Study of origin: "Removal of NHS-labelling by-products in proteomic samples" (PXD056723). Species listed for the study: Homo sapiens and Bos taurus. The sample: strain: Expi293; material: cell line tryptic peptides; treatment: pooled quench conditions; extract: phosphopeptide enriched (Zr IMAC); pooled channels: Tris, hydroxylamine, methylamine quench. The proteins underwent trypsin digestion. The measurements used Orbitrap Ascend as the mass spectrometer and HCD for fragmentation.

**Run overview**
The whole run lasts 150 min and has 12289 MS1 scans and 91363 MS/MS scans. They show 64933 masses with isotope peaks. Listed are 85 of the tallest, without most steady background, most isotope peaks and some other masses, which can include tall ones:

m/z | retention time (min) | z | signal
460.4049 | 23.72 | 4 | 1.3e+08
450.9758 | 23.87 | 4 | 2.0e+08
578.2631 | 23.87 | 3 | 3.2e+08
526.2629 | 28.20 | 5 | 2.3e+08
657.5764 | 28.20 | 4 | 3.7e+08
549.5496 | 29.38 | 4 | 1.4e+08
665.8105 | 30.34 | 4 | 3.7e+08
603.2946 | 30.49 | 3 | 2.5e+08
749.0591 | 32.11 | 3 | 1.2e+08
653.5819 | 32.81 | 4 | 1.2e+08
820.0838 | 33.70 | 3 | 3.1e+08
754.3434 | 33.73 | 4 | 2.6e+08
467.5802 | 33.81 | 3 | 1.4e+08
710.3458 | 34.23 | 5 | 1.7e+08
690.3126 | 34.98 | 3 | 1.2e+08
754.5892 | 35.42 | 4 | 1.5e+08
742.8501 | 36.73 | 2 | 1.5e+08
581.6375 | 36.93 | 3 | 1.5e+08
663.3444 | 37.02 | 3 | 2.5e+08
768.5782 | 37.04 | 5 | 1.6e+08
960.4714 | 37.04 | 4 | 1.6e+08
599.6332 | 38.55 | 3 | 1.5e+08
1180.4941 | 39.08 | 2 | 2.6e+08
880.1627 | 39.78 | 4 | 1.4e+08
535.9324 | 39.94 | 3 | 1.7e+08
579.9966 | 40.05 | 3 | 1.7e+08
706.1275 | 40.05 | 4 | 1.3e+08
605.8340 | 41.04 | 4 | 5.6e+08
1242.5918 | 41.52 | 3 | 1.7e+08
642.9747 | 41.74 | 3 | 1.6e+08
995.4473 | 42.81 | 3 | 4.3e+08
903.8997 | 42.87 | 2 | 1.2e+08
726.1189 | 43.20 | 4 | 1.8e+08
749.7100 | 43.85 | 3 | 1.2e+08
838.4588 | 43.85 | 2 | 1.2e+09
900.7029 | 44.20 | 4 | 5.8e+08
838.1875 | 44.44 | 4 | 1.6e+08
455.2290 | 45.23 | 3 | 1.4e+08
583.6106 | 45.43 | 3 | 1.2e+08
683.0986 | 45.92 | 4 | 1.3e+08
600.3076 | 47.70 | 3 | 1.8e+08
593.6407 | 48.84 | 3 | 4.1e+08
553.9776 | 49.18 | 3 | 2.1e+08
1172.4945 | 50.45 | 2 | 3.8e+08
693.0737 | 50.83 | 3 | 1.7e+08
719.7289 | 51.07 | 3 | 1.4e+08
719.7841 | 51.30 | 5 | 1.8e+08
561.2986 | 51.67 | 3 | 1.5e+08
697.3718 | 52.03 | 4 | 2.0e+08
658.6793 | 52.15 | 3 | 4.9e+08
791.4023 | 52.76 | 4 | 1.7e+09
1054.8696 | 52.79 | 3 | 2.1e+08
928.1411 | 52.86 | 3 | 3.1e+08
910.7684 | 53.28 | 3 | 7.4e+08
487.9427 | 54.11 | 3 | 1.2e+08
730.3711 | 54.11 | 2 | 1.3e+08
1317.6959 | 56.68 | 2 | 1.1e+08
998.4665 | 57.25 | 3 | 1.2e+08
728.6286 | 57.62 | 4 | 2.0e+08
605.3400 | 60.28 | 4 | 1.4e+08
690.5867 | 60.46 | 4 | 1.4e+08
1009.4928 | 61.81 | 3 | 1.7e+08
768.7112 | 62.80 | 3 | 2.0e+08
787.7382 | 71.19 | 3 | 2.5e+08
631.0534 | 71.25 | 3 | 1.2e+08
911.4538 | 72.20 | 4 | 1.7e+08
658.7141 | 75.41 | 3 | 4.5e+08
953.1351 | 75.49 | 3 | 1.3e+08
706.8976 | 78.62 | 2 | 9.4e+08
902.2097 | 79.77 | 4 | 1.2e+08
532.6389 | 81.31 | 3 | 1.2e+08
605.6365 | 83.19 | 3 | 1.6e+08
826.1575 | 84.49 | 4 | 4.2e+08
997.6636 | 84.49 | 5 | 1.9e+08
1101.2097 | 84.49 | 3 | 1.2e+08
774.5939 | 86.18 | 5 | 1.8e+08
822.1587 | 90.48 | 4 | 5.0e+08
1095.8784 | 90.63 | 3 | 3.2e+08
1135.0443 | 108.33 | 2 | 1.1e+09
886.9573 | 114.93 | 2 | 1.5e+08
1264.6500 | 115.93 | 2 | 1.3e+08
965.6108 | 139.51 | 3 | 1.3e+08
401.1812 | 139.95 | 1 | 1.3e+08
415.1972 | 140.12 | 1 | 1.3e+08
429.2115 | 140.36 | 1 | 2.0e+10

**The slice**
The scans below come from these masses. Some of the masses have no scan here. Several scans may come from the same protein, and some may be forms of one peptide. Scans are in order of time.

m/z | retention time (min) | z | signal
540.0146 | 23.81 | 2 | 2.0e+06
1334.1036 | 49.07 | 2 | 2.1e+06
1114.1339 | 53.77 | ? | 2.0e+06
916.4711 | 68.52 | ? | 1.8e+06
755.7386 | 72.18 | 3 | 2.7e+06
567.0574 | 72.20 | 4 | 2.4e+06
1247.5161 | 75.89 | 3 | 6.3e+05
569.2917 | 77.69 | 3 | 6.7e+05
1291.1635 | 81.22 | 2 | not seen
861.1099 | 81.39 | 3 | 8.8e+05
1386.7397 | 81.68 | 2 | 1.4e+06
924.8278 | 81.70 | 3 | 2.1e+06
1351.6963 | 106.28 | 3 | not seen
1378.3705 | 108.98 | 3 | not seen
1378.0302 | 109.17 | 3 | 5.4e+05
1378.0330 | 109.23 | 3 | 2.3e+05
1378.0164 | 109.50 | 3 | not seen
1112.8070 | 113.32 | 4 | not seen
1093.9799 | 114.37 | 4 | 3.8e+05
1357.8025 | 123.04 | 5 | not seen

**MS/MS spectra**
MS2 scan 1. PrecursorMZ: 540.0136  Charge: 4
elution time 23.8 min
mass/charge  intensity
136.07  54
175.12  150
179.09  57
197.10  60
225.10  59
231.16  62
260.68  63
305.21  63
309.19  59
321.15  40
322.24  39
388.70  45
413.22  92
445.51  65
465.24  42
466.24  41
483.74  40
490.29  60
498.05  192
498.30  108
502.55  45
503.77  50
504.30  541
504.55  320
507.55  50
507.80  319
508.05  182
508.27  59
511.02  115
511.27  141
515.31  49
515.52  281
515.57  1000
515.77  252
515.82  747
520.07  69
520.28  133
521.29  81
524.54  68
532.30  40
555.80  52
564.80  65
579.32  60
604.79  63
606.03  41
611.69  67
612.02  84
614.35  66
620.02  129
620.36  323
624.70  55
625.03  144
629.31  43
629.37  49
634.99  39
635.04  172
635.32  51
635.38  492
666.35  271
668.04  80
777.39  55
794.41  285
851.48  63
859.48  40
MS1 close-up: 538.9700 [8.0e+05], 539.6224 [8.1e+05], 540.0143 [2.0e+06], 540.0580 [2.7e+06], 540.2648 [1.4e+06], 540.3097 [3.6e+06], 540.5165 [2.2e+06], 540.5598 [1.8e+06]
Leading candidate: [+304.2071]-RSSLSS[+79.9663]HSHQSQIYR (very weak, 30%) or [+304.2071]-RSSLS[+79.9663]SHSHQSQIYR (very weak, 25%) or [+304.2071]-RS[+79.9663]SLSSHSHQSQIYR (very weak, 20%) or [+304.2071]-RSS[+79.9663]LSSHSHQSQIYR (very weak, 15%)
Protein: Protein transport protein Sec16A (SEC16A, O15027)
Annotated peaks for the leading candidate: b3 635.38 | y6 794.41 | p-H3PO4++++ 515.52 | y5 666.35 | p-H3PO4++++ isotope 515.77 | y1 175.12 | b7-H3PO4++ 521.29 | b8-H3PO4++ 564.80 | tag ion 305.21 | b8-H2O++ 604.79 | b1++ 231.16 | y4 579.32 | b3-H2O++ 309.19 | y6-NH3 777.39 | immonium Y 136.07 | y6-H2O++ 388.70 | y7++ 466.24 | y2-NH3 321.15

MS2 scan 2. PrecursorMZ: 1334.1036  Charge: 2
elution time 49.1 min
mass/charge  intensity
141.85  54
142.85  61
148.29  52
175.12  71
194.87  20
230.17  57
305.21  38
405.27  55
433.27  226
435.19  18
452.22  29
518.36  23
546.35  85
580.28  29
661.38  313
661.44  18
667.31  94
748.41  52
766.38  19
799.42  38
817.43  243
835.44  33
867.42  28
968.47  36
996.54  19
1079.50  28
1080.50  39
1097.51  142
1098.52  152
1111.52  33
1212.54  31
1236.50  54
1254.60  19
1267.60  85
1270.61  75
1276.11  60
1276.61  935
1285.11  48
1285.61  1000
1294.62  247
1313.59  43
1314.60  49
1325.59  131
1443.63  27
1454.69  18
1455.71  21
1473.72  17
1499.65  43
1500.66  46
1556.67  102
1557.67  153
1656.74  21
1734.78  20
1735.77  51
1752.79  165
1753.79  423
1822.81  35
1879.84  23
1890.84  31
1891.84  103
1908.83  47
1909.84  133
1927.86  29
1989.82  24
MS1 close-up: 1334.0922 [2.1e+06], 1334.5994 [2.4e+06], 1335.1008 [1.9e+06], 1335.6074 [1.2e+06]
Leading candidate: [+304.2071]-QIDSS[+79.9663]PVGGETDETTVSQNYR (very strong, 98%)
Protein: Protein transport protein Sec16A (SEC16A, O15027)
Annotated peaks: b3 661.38 | b5-H3PO4 817.43 | b1 433.27 | y16 1752.79 | y14 isotope 1557.67 | y9 isotope 1098.52 | y9 1097.51 | p-NH3++ 1325.59 | y14 1556.67 | y5 667.31 | b2 546.35 | y1 175.12 | a1 405.27 | b4 748.41 | y16-NH3 1735.77 | y11 isotope 1314.60 | p-H3PO4++ 1285.11 | y18-H3PO4 1908.83 | y13 isotope 1500.66 | y13 1499.65 | y11 1313.59 | tag ion 305.21 | y8 968.47 | b7 1111.52 | y10 1212.54 | y3 452.22 | y4 580.28 | y7 867.42 | y9-H2O 1079.50 | a2 518.36 | y16-H2O 1734.78 | y6 766.38 | y3-NH3 435.19

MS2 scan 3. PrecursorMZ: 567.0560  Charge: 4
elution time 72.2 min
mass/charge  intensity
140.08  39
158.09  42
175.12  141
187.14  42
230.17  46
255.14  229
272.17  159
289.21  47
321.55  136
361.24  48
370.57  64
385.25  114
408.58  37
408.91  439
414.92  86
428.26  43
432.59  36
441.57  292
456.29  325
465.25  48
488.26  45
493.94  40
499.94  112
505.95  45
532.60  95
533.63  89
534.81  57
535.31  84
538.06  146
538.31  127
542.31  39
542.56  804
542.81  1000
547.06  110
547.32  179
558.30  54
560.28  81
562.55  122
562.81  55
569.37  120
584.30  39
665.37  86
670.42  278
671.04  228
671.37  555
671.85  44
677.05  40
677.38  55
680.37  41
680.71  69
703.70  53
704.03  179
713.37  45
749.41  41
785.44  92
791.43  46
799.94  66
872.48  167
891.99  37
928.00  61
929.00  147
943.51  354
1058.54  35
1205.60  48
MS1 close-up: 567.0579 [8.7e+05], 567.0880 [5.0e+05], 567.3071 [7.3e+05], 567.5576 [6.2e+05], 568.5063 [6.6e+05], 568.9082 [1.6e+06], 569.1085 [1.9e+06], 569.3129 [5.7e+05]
Leading candidate: [+304.2071]-RK[+304.2071]S[+79.9663]FDASDTLALPR (very strong, 99%)
Protein: Migration and invasion-inhibitory protein (MIIP, Q5JXC2)
Annotated peaks: p-H3PO4++++ isotope 542.81 | p-H3PO4++++ 542.56 | y9 943.51 | y4 456.29 | b5+++ 441.57 | y6 670.42 | y2-NH3 255.14 | y8 872.48 | y2 272.17 | y1 175.12 | p-H2O++++ 562.55 | y5 569.37 | y3 385.25 | b8+++ 532.60 | y7 785.44 | b9-H3PO4++ 799.94 | p-H2O++++ isotope 562.81 | b6+++ 465.25 | y11 1205.60 | y1-NH3 158.09 | b8-H3PO4++ 749.41 | b11-H3PO4++ 891.99 | y10 1058.54

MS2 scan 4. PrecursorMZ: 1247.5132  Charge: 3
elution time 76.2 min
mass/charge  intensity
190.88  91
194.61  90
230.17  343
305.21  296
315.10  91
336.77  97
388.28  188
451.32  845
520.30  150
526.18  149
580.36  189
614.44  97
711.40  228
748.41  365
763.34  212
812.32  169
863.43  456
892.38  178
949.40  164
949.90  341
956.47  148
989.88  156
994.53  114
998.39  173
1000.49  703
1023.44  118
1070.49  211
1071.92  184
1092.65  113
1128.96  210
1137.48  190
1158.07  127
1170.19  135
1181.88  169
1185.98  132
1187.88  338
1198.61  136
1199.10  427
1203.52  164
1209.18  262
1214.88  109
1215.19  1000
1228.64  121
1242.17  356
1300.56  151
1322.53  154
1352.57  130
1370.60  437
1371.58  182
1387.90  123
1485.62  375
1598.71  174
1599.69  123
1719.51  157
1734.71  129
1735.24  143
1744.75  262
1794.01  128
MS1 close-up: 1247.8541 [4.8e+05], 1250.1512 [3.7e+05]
Leading candidate: [+304.2071]-SQLDDHPES[+79.9663]DDEENFIDANDDEDMEK[+304.2071] (very strong, 99%)
Protein: CCAAT/enhancer-binding protein zeta (CEBPZ, Q03701)
Annotated peaks: y1 451.32 | b6 1000.49 | b5 863.43 | y9 1370.60 | y10 1485.62 | b4 748.41 | b14-H3PO4++ isotope 949.90 | tag ion 305.21 | y3 711.40 | b11-H3PO4++ 763.34 | y6 1070.49 | y2 580.36 | b15++ 1071.92 | b13-H3PO4++ 892.38 | y11 1598.71 | b14++ 998.39 | b11++ 812.32 | b14-H3PO4++ 949.40 | b14-NH3++ 989.88 | b2 520.30 | b17++ 1185.98 | y9-H2O 1352.57

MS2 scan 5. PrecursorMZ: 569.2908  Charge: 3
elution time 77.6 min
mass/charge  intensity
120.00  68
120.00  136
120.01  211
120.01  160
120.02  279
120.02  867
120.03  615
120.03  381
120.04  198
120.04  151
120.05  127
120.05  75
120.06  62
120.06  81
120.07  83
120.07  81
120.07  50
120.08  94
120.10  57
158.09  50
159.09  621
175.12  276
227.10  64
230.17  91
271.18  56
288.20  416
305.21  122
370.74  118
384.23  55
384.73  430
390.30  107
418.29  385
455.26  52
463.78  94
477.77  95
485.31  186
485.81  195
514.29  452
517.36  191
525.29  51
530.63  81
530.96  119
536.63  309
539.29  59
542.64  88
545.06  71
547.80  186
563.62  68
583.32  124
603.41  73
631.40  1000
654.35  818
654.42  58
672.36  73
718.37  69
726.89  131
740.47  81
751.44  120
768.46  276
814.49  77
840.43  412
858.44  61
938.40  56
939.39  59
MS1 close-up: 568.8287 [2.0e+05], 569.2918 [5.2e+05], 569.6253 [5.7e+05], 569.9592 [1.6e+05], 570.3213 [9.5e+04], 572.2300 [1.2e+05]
Leading candidate: [+304.2071]-IVNHWAS[+79.9663]PELR (very strong, 99%)
Protein: Protein transport protein Sec16A (SEC16A, O15027)
Annotated peaks: b3 631.40 | y6-H3PO4 654.35 | immonium W 159.09 | y4 514.29 | b4++ 384.73 | y2 288.20 | y7-H3PO4 840.43 | b1 418.29 | p-H3PO4+++ 536.63 | y1 175.12 | b4 768.46 | b2 517.36 | b7-H3PO4++ 547.80 | y5-H3PO4 583.32 | tag ion 305.21 | b4-NH3 751.44 | a1 390.30 | b5++ 477.77 | a4 740.47 | a3 603.41 | p-NH3+++ 563.62 | int PE 227.10 | y7 938.40 | y2-NH3 271.18 | y1-NH3 158.09

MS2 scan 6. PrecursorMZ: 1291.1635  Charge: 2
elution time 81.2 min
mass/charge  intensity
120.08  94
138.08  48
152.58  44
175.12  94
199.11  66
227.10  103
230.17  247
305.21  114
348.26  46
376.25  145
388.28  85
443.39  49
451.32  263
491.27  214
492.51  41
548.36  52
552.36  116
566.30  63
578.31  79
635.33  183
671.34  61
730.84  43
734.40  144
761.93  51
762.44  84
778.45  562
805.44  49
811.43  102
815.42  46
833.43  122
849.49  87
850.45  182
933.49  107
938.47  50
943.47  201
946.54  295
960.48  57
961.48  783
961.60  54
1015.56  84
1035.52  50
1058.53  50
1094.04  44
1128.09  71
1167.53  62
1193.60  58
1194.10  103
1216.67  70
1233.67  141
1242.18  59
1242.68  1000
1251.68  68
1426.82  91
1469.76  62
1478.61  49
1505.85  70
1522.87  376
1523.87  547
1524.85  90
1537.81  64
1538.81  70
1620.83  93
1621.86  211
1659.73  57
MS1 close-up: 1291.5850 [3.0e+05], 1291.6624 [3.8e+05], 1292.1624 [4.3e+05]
Leading candidate: [+304.2071]-ADSGPTQPPLSLS[+79.9663]PAPETK[+304.2071] (strong, 95%)
Protein: Protein transport protein Sec16A (SEC16A, O15027)
Annotated peaks: b7 961.48 | y4 778.45 | y12-H3PO4 isotope 1523.87 | y12-H3PO4 1522.87 | y6 946.54 | y1 451.32 | b2 491.27 | b7-H2O 943.47 | b4 635.33 | b1 376.25 | b6 833.43 | y2 552.36 | tag ion 305.21 | a7 933.49 | int PE 227.10 | y12 1620.83 | y5 849.49 | y12-H3PO4++ isotope 762.44 | y7-H3PO4 1015.56 | b3 578.31 | b13-H3PO4 isotope 1538.81 | int PT 199.11 | b13-H3PO4 1537.81 | p-H3PO4++ 1242.18 | y12-H3PO4++ 761.93 | b8 1058.53 | a1 348.26 | b6-H2O 815.42

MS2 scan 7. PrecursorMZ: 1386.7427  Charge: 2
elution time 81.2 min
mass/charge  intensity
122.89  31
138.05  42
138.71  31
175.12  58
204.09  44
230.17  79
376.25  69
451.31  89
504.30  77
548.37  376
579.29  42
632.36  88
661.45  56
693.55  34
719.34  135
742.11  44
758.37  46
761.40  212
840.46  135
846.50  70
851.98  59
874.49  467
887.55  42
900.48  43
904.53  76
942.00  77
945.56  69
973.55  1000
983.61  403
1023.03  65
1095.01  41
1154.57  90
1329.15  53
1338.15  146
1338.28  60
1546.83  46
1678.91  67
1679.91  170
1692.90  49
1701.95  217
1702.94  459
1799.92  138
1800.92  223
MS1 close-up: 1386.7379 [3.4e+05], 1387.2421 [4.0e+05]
Leading candidate: [+304.2071]-AQQELVPPQQQAS[+79.9663]PPQLPK[+304.2071] (very strong, 99%)
Protein: Protein transport protein Sec16A (SEC16A, O15027)
Annotated peaks: b6 973.55 | b5 874.49 | y6 983.61 | y2 548.37 | y13 isotope 1800.92 | y13-H3PO4 1701.95 | b4 761.40 | y13 1799.92 | y1 451.31 | b3 632.36 | b2 504.30 | a5 846.50 | b1 376.25 | a6 945.56 | y3 661.45 | int PPQQQ 579.29

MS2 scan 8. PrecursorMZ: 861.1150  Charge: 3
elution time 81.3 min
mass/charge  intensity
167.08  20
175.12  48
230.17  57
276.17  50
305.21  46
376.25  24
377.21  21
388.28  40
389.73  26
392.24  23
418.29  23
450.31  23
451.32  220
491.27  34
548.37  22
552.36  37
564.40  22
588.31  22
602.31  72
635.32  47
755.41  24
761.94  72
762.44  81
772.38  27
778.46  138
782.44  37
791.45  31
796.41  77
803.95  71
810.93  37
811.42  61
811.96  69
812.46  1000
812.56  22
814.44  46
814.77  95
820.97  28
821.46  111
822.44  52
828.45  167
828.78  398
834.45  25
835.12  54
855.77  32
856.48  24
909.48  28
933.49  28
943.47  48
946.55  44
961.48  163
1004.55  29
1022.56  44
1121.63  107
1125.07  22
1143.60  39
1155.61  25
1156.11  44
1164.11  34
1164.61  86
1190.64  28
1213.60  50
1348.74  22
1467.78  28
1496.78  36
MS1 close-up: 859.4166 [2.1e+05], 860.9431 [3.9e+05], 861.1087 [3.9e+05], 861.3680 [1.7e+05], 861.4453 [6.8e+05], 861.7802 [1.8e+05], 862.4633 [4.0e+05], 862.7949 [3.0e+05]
Same neutral mass as scan 6, in a different charge state and at about the same time. Shared peaks include scan 6's b1, b2, b4, b7, y1, y2, y4 and y6.
Leading candidate: [+304.2071]-ADSGPTQPPLSLS[+79.9663]PAPETK[+304.2071] (strong, 85%) or [+304.2071]-ADSGPTQPPLS[+79.9663]LSPAPETK[+304.2071] (very weak, 10%)
Protein: Protein transport protein Sec16A (SEC16A, O15027)
Annotated peaks for the leading candidate: p-H3PO4+++ isotope 828.78 | y1 451.32 | p-H3PO4+++ 828.45 | b7 961.48 | y4 778.46 | y12-H3PO4++ isotope 762.44 | y12-H3PO4++ 761.94 | y12++ isotope 811.42 | b7-H2O 943.47 | b4 635.32 | tag ion 305.21 | y6 946.55 | y12++ 810.93 | y2 552.36 | b2 491.27 | a7 933.49 | y4++ 389.73 | b1 376.25

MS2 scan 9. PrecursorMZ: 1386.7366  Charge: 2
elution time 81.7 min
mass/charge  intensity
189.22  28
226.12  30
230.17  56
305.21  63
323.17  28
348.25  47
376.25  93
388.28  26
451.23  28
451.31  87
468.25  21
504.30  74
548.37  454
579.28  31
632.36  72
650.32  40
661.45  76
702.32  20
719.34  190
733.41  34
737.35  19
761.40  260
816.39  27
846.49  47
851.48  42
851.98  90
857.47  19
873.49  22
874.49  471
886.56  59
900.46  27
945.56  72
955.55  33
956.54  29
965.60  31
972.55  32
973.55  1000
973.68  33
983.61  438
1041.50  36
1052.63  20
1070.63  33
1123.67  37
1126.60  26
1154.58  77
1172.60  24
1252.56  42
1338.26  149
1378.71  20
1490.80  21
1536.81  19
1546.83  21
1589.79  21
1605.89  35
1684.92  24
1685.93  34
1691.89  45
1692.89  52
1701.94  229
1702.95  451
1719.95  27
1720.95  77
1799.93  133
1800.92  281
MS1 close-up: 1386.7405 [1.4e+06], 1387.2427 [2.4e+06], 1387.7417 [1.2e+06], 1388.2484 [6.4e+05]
Same precursor as scan 7 and at about the same time. The peaks in common include that scan's b4, b5, b6, y1, y2, y3, y6 and y13.
Leading candidate: [+304.2071]-AQQELVPPQQQAS[+79.9663]PPQLPK[+304.2071] (very strong, 99%)
Protein: Protein transport protein Sec16A (SEC16A, O15027)
Annotated peaks: b6 973.55 | b5 874.49 | y2 548.37 | y13-H3PO4 isotope 1702.95 | y6 983.61 | y13 isotope 1800.92 | b4 761.40 | y13-H3PO4 1701.94 | y13 1799.93 | b1 376.25 | y1 451.31 | y3 661.45 | b2 504.30 | b3 632.36 | a6 945.56 | tag ion 305.21 | y5 886.56 | b13-H3PO4 isotope 1692.89 | a1 348.25 | a5 846.49 | b13-H3PO4 1691.89 | y13-H3PO4++ 851.48 | int PPQQQA 650.32 | y8-H3PO4 1123.67 | a4 733.41 | b6-H2O 955.55 | int PPQQQ 579.28 | int PQ 226.12 | int PPQ 323.17 | int PPQQ 451.23 | y13++ 900.46 | y7-H3PO4 1052.63 | b5-NH3 857.47

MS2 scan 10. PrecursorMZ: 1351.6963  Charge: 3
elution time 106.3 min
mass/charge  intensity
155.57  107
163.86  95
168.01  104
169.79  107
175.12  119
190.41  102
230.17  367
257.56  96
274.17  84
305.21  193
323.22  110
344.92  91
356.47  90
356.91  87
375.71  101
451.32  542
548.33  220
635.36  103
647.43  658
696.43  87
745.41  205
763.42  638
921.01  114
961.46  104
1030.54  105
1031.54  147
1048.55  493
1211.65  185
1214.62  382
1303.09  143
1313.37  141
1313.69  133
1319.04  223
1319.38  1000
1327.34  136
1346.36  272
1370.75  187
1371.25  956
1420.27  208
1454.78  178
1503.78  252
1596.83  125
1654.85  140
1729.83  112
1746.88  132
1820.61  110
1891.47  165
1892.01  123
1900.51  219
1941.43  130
Leading candidate: [+304.2071]-GSVSQPSTPS[+79.9663]PPK[+304.2071]PTGIFQTSANSSFEPVK[+304.2071] with an M+1 precursor (weak, 60%) or [+304.2071]-GSVSQPSTPS[+79.9663]PPK[+304.2071]PTGIFQ[+0.9840]TSANSSFEPVK[+304.2071] (very weak, 30%)
Protein: Protein transport protein Sec16A (SEC16A, O15027)
Annotated peaks for the leading candidate: y20++ isotope 1371.25 | y3 647.43 | b5 763.42 | y1 451.32 | b8 1048.55 | b10-H3PO4 1214.62 | b3 548.33 | b5-H2O 745.41 | tag ion 305.21 | y20++ 1370.75 | y8 1211.65 | b8-H2O isotope 1031.54 | y24++ 1596.83 | b13-H3PO4++ 921.01 | b8-H2O 1030.54 | b4 635.36

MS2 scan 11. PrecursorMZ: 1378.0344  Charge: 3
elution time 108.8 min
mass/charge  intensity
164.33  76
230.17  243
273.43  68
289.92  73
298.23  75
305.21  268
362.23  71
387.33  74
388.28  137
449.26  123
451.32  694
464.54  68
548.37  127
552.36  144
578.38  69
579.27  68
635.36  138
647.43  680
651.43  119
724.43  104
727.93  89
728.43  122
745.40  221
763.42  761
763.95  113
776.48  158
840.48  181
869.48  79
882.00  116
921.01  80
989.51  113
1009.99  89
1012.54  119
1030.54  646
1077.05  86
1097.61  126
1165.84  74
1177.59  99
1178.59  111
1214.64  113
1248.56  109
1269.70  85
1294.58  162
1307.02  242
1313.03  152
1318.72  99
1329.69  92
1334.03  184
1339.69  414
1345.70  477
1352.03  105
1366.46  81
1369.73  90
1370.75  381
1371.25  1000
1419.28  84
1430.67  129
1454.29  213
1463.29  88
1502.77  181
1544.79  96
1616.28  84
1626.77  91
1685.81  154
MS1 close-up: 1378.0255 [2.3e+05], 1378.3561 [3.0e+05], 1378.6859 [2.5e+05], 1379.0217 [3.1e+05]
Leading candidate: [+304.2071]-GSVSQPST[+79.9663]PS[+79.9663]PPK[+304.2071]PTGIFQTSANSSFEPVK[+304.2071] (weak, 60%) or [+304.2071]-GSVSQPS[+79.9663]TPS[+79.9663]PPK[+304.2071]PTGIFQTSANSSFEPVK[+304.2071] (very weak, 30%)
Protein: Protein transport protein Sec16A (SEC16A, O15027)
Annotated peaks for the leading candidate: y20++ isotope 1371.25 | b5 763.42 | y1 451.32 | y3 647.43 | b8-H3PO4 1030.54 | y20++ 1370.75 | tag ion 305.21 | b5-H2O 745.40 | y22++ 1502.77 | b10-H3PO4 1294.58 | y4 776.48 | b4 635.36 | y7 1097.61 | b2 449.26 | y10 1369.73 | b13++ 1009.99 | b1 362.23

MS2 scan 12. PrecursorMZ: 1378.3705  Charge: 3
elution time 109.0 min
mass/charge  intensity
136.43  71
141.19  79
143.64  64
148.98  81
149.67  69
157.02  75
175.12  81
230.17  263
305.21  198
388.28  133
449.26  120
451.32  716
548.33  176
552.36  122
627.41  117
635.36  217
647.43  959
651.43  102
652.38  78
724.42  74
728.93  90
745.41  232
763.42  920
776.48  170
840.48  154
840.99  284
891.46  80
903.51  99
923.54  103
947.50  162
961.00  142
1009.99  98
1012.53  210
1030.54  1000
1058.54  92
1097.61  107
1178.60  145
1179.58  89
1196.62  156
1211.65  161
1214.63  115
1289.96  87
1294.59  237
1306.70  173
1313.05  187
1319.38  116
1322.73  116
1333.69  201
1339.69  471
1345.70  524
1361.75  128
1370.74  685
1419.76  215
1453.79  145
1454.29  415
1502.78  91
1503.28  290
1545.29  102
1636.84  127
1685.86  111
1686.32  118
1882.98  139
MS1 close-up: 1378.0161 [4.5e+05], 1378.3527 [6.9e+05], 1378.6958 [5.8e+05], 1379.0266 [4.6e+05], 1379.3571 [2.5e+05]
Leading candidate: [+304.2071]-GSVSQPST[+79.9663]PS[+79.9663]PPK[+304.2071]PTGIFQTSANSSFEPVK[+304.2071] with an M+1 precursor (strong, 85%)
Protein: Protein transport protein Sec16A (SEC16A, O15027)
Annotated peaks: b8-H3PO4 1030.54 | y3 647.43 | b5 763.42 | y1 451.32 | y20++ 1370.74 | y22-H3PO4++ isotope 1454.29 | y22++ isotope 1503.28 | b10-H3PO4 1294.59 | b5-H2O 745.41 | b4 635.36 | tag ion 305.21 | b3 548.33 | y4 776.48 | b7 947.50 | y8 1211.65 | y22-H3PO4++ 1453.79 | b13-H3PO4++ 961.00 | y20-H2O++ 1361.75 | b2 449.26 | int PPK[+304.2071] 627.41 | y7 1097.61 | y5 923.54 | b13++ 1009.99 | y22++ 1502.78 | int PS[+79.9663]PPK[+304.2071] 891.46

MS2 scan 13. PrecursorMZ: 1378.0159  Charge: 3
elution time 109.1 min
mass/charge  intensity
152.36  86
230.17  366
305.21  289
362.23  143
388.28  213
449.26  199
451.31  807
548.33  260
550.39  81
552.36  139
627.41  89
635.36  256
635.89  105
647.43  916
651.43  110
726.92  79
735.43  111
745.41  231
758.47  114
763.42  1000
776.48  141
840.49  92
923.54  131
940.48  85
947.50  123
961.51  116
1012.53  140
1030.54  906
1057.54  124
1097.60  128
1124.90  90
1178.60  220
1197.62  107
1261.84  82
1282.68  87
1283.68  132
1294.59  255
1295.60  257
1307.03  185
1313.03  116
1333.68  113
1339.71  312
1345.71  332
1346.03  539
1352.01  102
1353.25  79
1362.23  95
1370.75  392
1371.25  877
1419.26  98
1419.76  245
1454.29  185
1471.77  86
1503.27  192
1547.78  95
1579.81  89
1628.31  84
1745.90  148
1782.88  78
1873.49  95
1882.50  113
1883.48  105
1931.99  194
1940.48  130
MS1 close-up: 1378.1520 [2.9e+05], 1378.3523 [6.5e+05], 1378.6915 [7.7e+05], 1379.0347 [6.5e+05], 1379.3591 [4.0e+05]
Leading candidate: [+304.2071]-GSVSQPST[+79.9663]PS[+79.9663]PPK[+304.2071]PTGIFQTSANSSFEPVK[+304.2071] (strong, 95%)
Protein: Protein transport protein Sec16A (SEC16A, O15027)
Annotated peaks: b5 763.42 | y3 647.43 | b8-H3PO4 1030.54 | y20++ isotope 1371.25 | y1 451.31 | y20++ 1370.75 | tag ion 305.21 | b3 548.33 | b10-H3PO4 isotope 1295.60 | b4 635.36 | b10-H3PO4 1294.59 | b5-H2O 745.41 | b2 449.26 | y13 1745.90 | b1 362.23 | y4 776.48 | y9 isotope 1283.68 | y5 923.54 | y7 1097.60 | b7 947.50 | y4-H2O 758.47 | a5 735.43 | y20-NH3++ 1362.23 | int PPK[+304.2071] 627.41 | y9 1282.68 | y2 550.39

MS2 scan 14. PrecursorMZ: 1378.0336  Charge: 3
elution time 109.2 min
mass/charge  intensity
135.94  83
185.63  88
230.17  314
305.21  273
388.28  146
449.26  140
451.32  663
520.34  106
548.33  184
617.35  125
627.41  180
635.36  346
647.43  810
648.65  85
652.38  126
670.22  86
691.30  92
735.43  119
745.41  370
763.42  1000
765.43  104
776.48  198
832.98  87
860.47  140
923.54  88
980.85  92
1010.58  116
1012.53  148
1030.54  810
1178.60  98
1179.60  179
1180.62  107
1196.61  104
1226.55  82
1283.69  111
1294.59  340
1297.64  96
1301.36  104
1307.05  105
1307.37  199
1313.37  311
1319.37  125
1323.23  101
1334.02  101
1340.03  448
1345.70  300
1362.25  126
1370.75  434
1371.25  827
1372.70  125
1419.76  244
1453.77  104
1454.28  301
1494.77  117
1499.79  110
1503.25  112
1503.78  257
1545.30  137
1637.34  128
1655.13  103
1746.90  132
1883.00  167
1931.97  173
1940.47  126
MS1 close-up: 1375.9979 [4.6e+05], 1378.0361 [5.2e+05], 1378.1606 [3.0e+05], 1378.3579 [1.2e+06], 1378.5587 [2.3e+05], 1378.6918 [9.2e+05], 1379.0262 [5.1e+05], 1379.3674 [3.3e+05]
Same precursor as scan 13 and at about the same time. Shared peaks include scan 13's b3, b4, b5, y1, y3, y4, y5 and y20++.
Leading candidate: [+304.2071]-GSVSQPST[+79.9663]PS[+79.9663]PPK[+304.2071]PTGIFQTSANSSFEPVK[+304.2071] (moderate, 65%) or [+304.2071]-GSVSQPS[+79.9663]TPS[+79.9663]PPK[+304.2071]PTGIFQTSANSSFEPVK[+304.2071] (very weak, 20%)
Protein: Protein transport protein Sec16A (SEC16A, O15027)
Annotated peaks for the leading candidate: b5 763.42 | y20++ isotope 1371.25 | y3 647.43 | b8-H3PO4 1030.54 | y1 451.32 | y20++ 1370.75 | b5-H2O 745.41 | b4 635.36 | b10-H3PO4 1294.59 | tag ion 305.21 | y4 776.48 | b3 548.33 | int PPK[+304.2071] 627.41 | b2 449.26 | b6 860.47 | y20-NH3++ 1362.25 | b4-H2O 617.35 | a5 735.43 | y6 1010.58 | a3 520.34 | y5 923.54

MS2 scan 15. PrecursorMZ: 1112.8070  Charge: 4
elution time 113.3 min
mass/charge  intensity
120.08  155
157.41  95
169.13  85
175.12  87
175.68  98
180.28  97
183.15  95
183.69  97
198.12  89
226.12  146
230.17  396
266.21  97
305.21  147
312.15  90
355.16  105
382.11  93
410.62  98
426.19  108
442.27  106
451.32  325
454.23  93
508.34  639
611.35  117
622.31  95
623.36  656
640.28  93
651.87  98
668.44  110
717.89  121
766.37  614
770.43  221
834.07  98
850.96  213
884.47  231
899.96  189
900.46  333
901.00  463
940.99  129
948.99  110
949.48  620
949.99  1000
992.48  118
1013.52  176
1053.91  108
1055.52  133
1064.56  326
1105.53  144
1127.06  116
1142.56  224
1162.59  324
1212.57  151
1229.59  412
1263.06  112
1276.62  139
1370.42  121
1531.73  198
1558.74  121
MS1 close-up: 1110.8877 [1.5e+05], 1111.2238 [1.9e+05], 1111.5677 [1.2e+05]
Leading candidate: [+304.2071]-HLLQEARS[+79.9663]PDPGIVPQEAPVGNSLSELSEENFDGK[+304.2071] (strong, 90%)
Protein: Protein transport protein Sec16A (SEC16A, O15027)
Annotated peaks: b14++ isotope 949.99 | y3 623.36 | y2 508.34 | b14++ 949.48 | b10++ 766.37 | y8 1229.59 | b13++ isotope 900.46 | y1 451.32 | y5 884.47 | y7 1142.56 | y4 770.43 | b13-H3PO4++ 850.96 | b10 1531.73 | b13++ 899.96 | y6 1013.52 | immonium F 120.08 | y8-NH3 1212.57 | tag ion 305.21 | int PQ 226.12 | y11 1558.74 | b8-H3PO4++ 611.35 | b3 668.44 | int PQEA 426.19 | b1 442.27 | int PQE 355.16 | int PQEAPV 622.31 | int VPQE 454.23 | int PQ-CO 198.12

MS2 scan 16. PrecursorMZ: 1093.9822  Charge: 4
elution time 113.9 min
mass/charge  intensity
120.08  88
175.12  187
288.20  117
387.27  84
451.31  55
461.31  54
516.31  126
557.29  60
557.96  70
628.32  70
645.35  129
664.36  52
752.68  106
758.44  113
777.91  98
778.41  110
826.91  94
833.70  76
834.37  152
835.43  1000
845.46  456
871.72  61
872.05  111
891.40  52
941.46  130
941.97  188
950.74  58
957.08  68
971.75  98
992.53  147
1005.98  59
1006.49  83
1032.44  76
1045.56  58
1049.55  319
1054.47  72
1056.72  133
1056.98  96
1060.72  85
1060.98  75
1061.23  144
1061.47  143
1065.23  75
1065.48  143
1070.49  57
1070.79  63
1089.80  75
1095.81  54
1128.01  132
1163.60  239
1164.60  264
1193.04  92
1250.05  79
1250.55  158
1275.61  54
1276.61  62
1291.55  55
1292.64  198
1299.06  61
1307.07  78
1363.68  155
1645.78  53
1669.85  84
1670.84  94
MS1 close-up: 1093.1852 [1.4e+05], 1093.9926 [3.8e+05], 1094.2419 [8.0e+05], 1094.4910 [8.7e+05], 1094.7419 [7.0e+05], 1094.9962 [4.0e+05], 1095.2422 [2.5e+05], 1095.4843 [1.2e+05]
Leading candidate: [+304.2071]-RPWRPEEAVEDPDEEDEDNTS[+79.9663]EAENGFSLEEVLR (moderate, 75%) or [+304.2071]-RPWRPEEAVEDPDEEDEDNT[+79.9663]SEAENGFSLEEVLR (very weak, 25%)
Protein: CCAAT/enhancer-binding protein zeta (CEBPZ, Q03701)
Annotated peaks for the leading candidate: b11++ 835.43 | y7 845.46 | y9 1049.55 | y10 isotope 1164.60 | y10 1163.60 | y11 1292.64 | b13++ isotope 941.97 | y1 175.12 | b18++ isotope 1250.55 | y12 1363.68 | y8 992.53 | b16++ 1128.01 | b13++ 941.46 | y5 645.35 | y4 516.31 | y2 288.20 | y6 758.44 | b19+++ isotope 872.05 | b10++ isotope 778.41 | b10++ 777.91 | b11-NH3++ 826.91 | b11 isotope 1670.84 | immonium F 120.08 | b11 1669.85 | y3 387.27 | b14++ isotope 1006.49 | b18++ 1250.05 | b19++ 1307.07 | b18+++ 833.70 | y5-NH3 628.32 | y11-NH3 isotope 1276.61 | b19+++ 871.72 | b11+++ 557.29 | b14++ 1005.98 | b1 461.31 | y11-NH3 1275.61

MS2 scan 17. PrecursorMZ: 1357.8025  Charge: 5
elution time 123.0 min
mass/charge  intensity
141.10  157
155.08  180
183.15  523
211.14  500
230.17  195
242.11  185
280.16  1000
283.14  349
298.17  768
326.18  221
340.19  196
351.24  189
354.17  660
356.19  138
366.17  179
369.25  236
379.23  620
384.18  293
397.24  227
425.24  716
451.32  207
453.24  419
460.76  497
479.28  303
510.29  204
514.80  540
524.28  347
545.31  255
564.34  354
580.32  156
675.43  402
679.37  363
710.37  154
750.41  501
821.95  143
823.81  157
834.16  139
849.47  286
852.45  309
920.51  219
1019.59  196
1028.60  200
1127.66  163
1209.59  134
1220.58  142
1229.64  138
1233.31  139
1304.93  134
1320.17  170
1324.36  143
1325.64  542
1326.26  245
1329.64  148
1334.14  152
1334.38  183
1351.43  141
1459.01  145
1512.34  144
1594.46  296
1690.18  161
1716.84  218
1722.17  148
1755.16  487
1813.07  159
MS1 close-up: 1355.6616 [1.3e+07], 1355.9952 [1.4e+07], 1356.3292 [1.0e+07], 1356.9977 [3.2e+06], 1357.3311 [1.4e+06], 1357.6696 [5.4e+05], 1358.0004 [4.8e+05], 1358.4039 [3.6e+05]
Leading candidate: none found

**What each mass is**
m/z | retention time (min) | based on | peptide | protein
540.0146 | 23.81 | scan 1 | [+304.2071]-RSSLSS[+79.9663]HSHQSQIYR (site uncertain) | SEC16A
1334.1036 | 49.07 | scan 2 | [+304.2071]-QIDSS[+79.9663]PVGGETDETTVSQNYR | SEC16A
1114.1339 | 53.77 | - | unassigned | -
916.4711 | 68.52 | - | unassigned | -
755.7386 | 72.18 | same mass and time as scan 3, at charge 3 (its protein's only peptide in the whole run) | [+304.2071]-RK[+304.2071]S[+79.9663]FDASDTLALPR | MIIP (rests on one peptide)
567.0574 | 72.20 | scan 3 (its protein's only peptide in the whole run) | [+304.2071]-RK[+304.2071]S[+79.9663]FDASDTLALPR | MIIP (rests on one peptide)
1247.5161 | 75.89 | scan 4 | [+304.2071]-SQLDDHPES[+79.9663]DDEENFIDANDDEDMEK[+304.2071] | CEBPZ
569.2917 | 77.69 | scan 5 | [+304.2071]-IVNHWAS[+79.9663]PELR | SEC16A
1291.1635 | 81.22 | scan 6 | [+304.2071]-ADSGPTQPPLSLS[+79.9663]PAPETK[+304.2071] | SEC16A
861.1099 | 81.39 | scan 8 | [+304.2071]-ADSGPTQPPLSLS[+79.9663]PAPETK[+304.2071] (site uncertain) | SEC16A
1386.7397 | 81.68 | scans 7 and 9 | [+304.2071]-AQQELVPPQQQAS[+79.9663]PPQLPK[+304.2071] | SEC16A
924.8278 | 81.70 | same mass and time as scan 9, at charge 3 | [+304.2071]-AQQELVPPQQQAS[+79.9663]PPQLPK[+304.2071] | SEC16A
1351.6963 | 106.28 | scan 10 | [+304.2071]-GSVSQPSTPS[+79.9663]PPK[+304.2071]PTGIFQTSANSSFEPVK[+304.2071] with an M+1 precursor (uncertain) | SEC16A
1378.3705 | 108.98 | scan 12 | [+304.2071]-GSVSQPST[+79.9663]PS[+79.9663]PPK[+304.2071]PTGIFQTSANSSFEPVK[+304.2071] with an M+1 precursor | SEC16A
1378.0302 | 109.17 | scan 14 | [+304.2071]-GSVSQPST[+79.9663]PS[+79.9663]PPK[+304.2071]PTGIFQTSANSSFEPVK[+304.2071] (site uncertain) | SEC16A
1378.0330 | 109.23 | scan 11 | [+304.2071]-GSVSQPST[+79.9663]PS[+79.9663]PPK[+304.2071]PTGIFQTSANSSFEPVK[+304.2071] (site uncertain) | SEC16A
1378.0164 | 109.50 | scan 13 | [+304.2071]-GSVSQPST[+79.9663]PS[+79.9663]PPK[+304.2071]PTGIFQTSANSSFEPVK[+304.2071] | SEC16A
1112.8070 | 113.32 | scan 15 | [+304.2071]-HLLQEARS[+79.9663]PDPGIVPQEAPVGNSLSELSEENFDGK[+304.2071] | SEC16A
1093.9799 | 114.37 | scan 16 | [+304.2071]-RPWRPEEAVEDPDEEDEDNTS[+79.9663]EAENGFSLEEVLR (site uncertain) | CEBPZ
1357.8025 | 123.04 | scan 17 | unassigned | -

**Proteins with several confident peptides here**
- Scans 1, 2, 5, 6, 7, 8, 9, 10, 11, 12, 13, 14 and 15: 7 peptides of Protein transport protein Sec16A (SEC16A, O15027). These scans cover residues 308-318, 565-615, 1057-1075, 1367-1381, 2015-2049 and 2071-2089 of its 2357 residues.
- Scans 4 and 16: 2 peptides of CCAAT/enhancer-binding protein zeta (CEBPZ, Q03701). These scans cover residues 14-47 and 621-646 of its 1054 residues.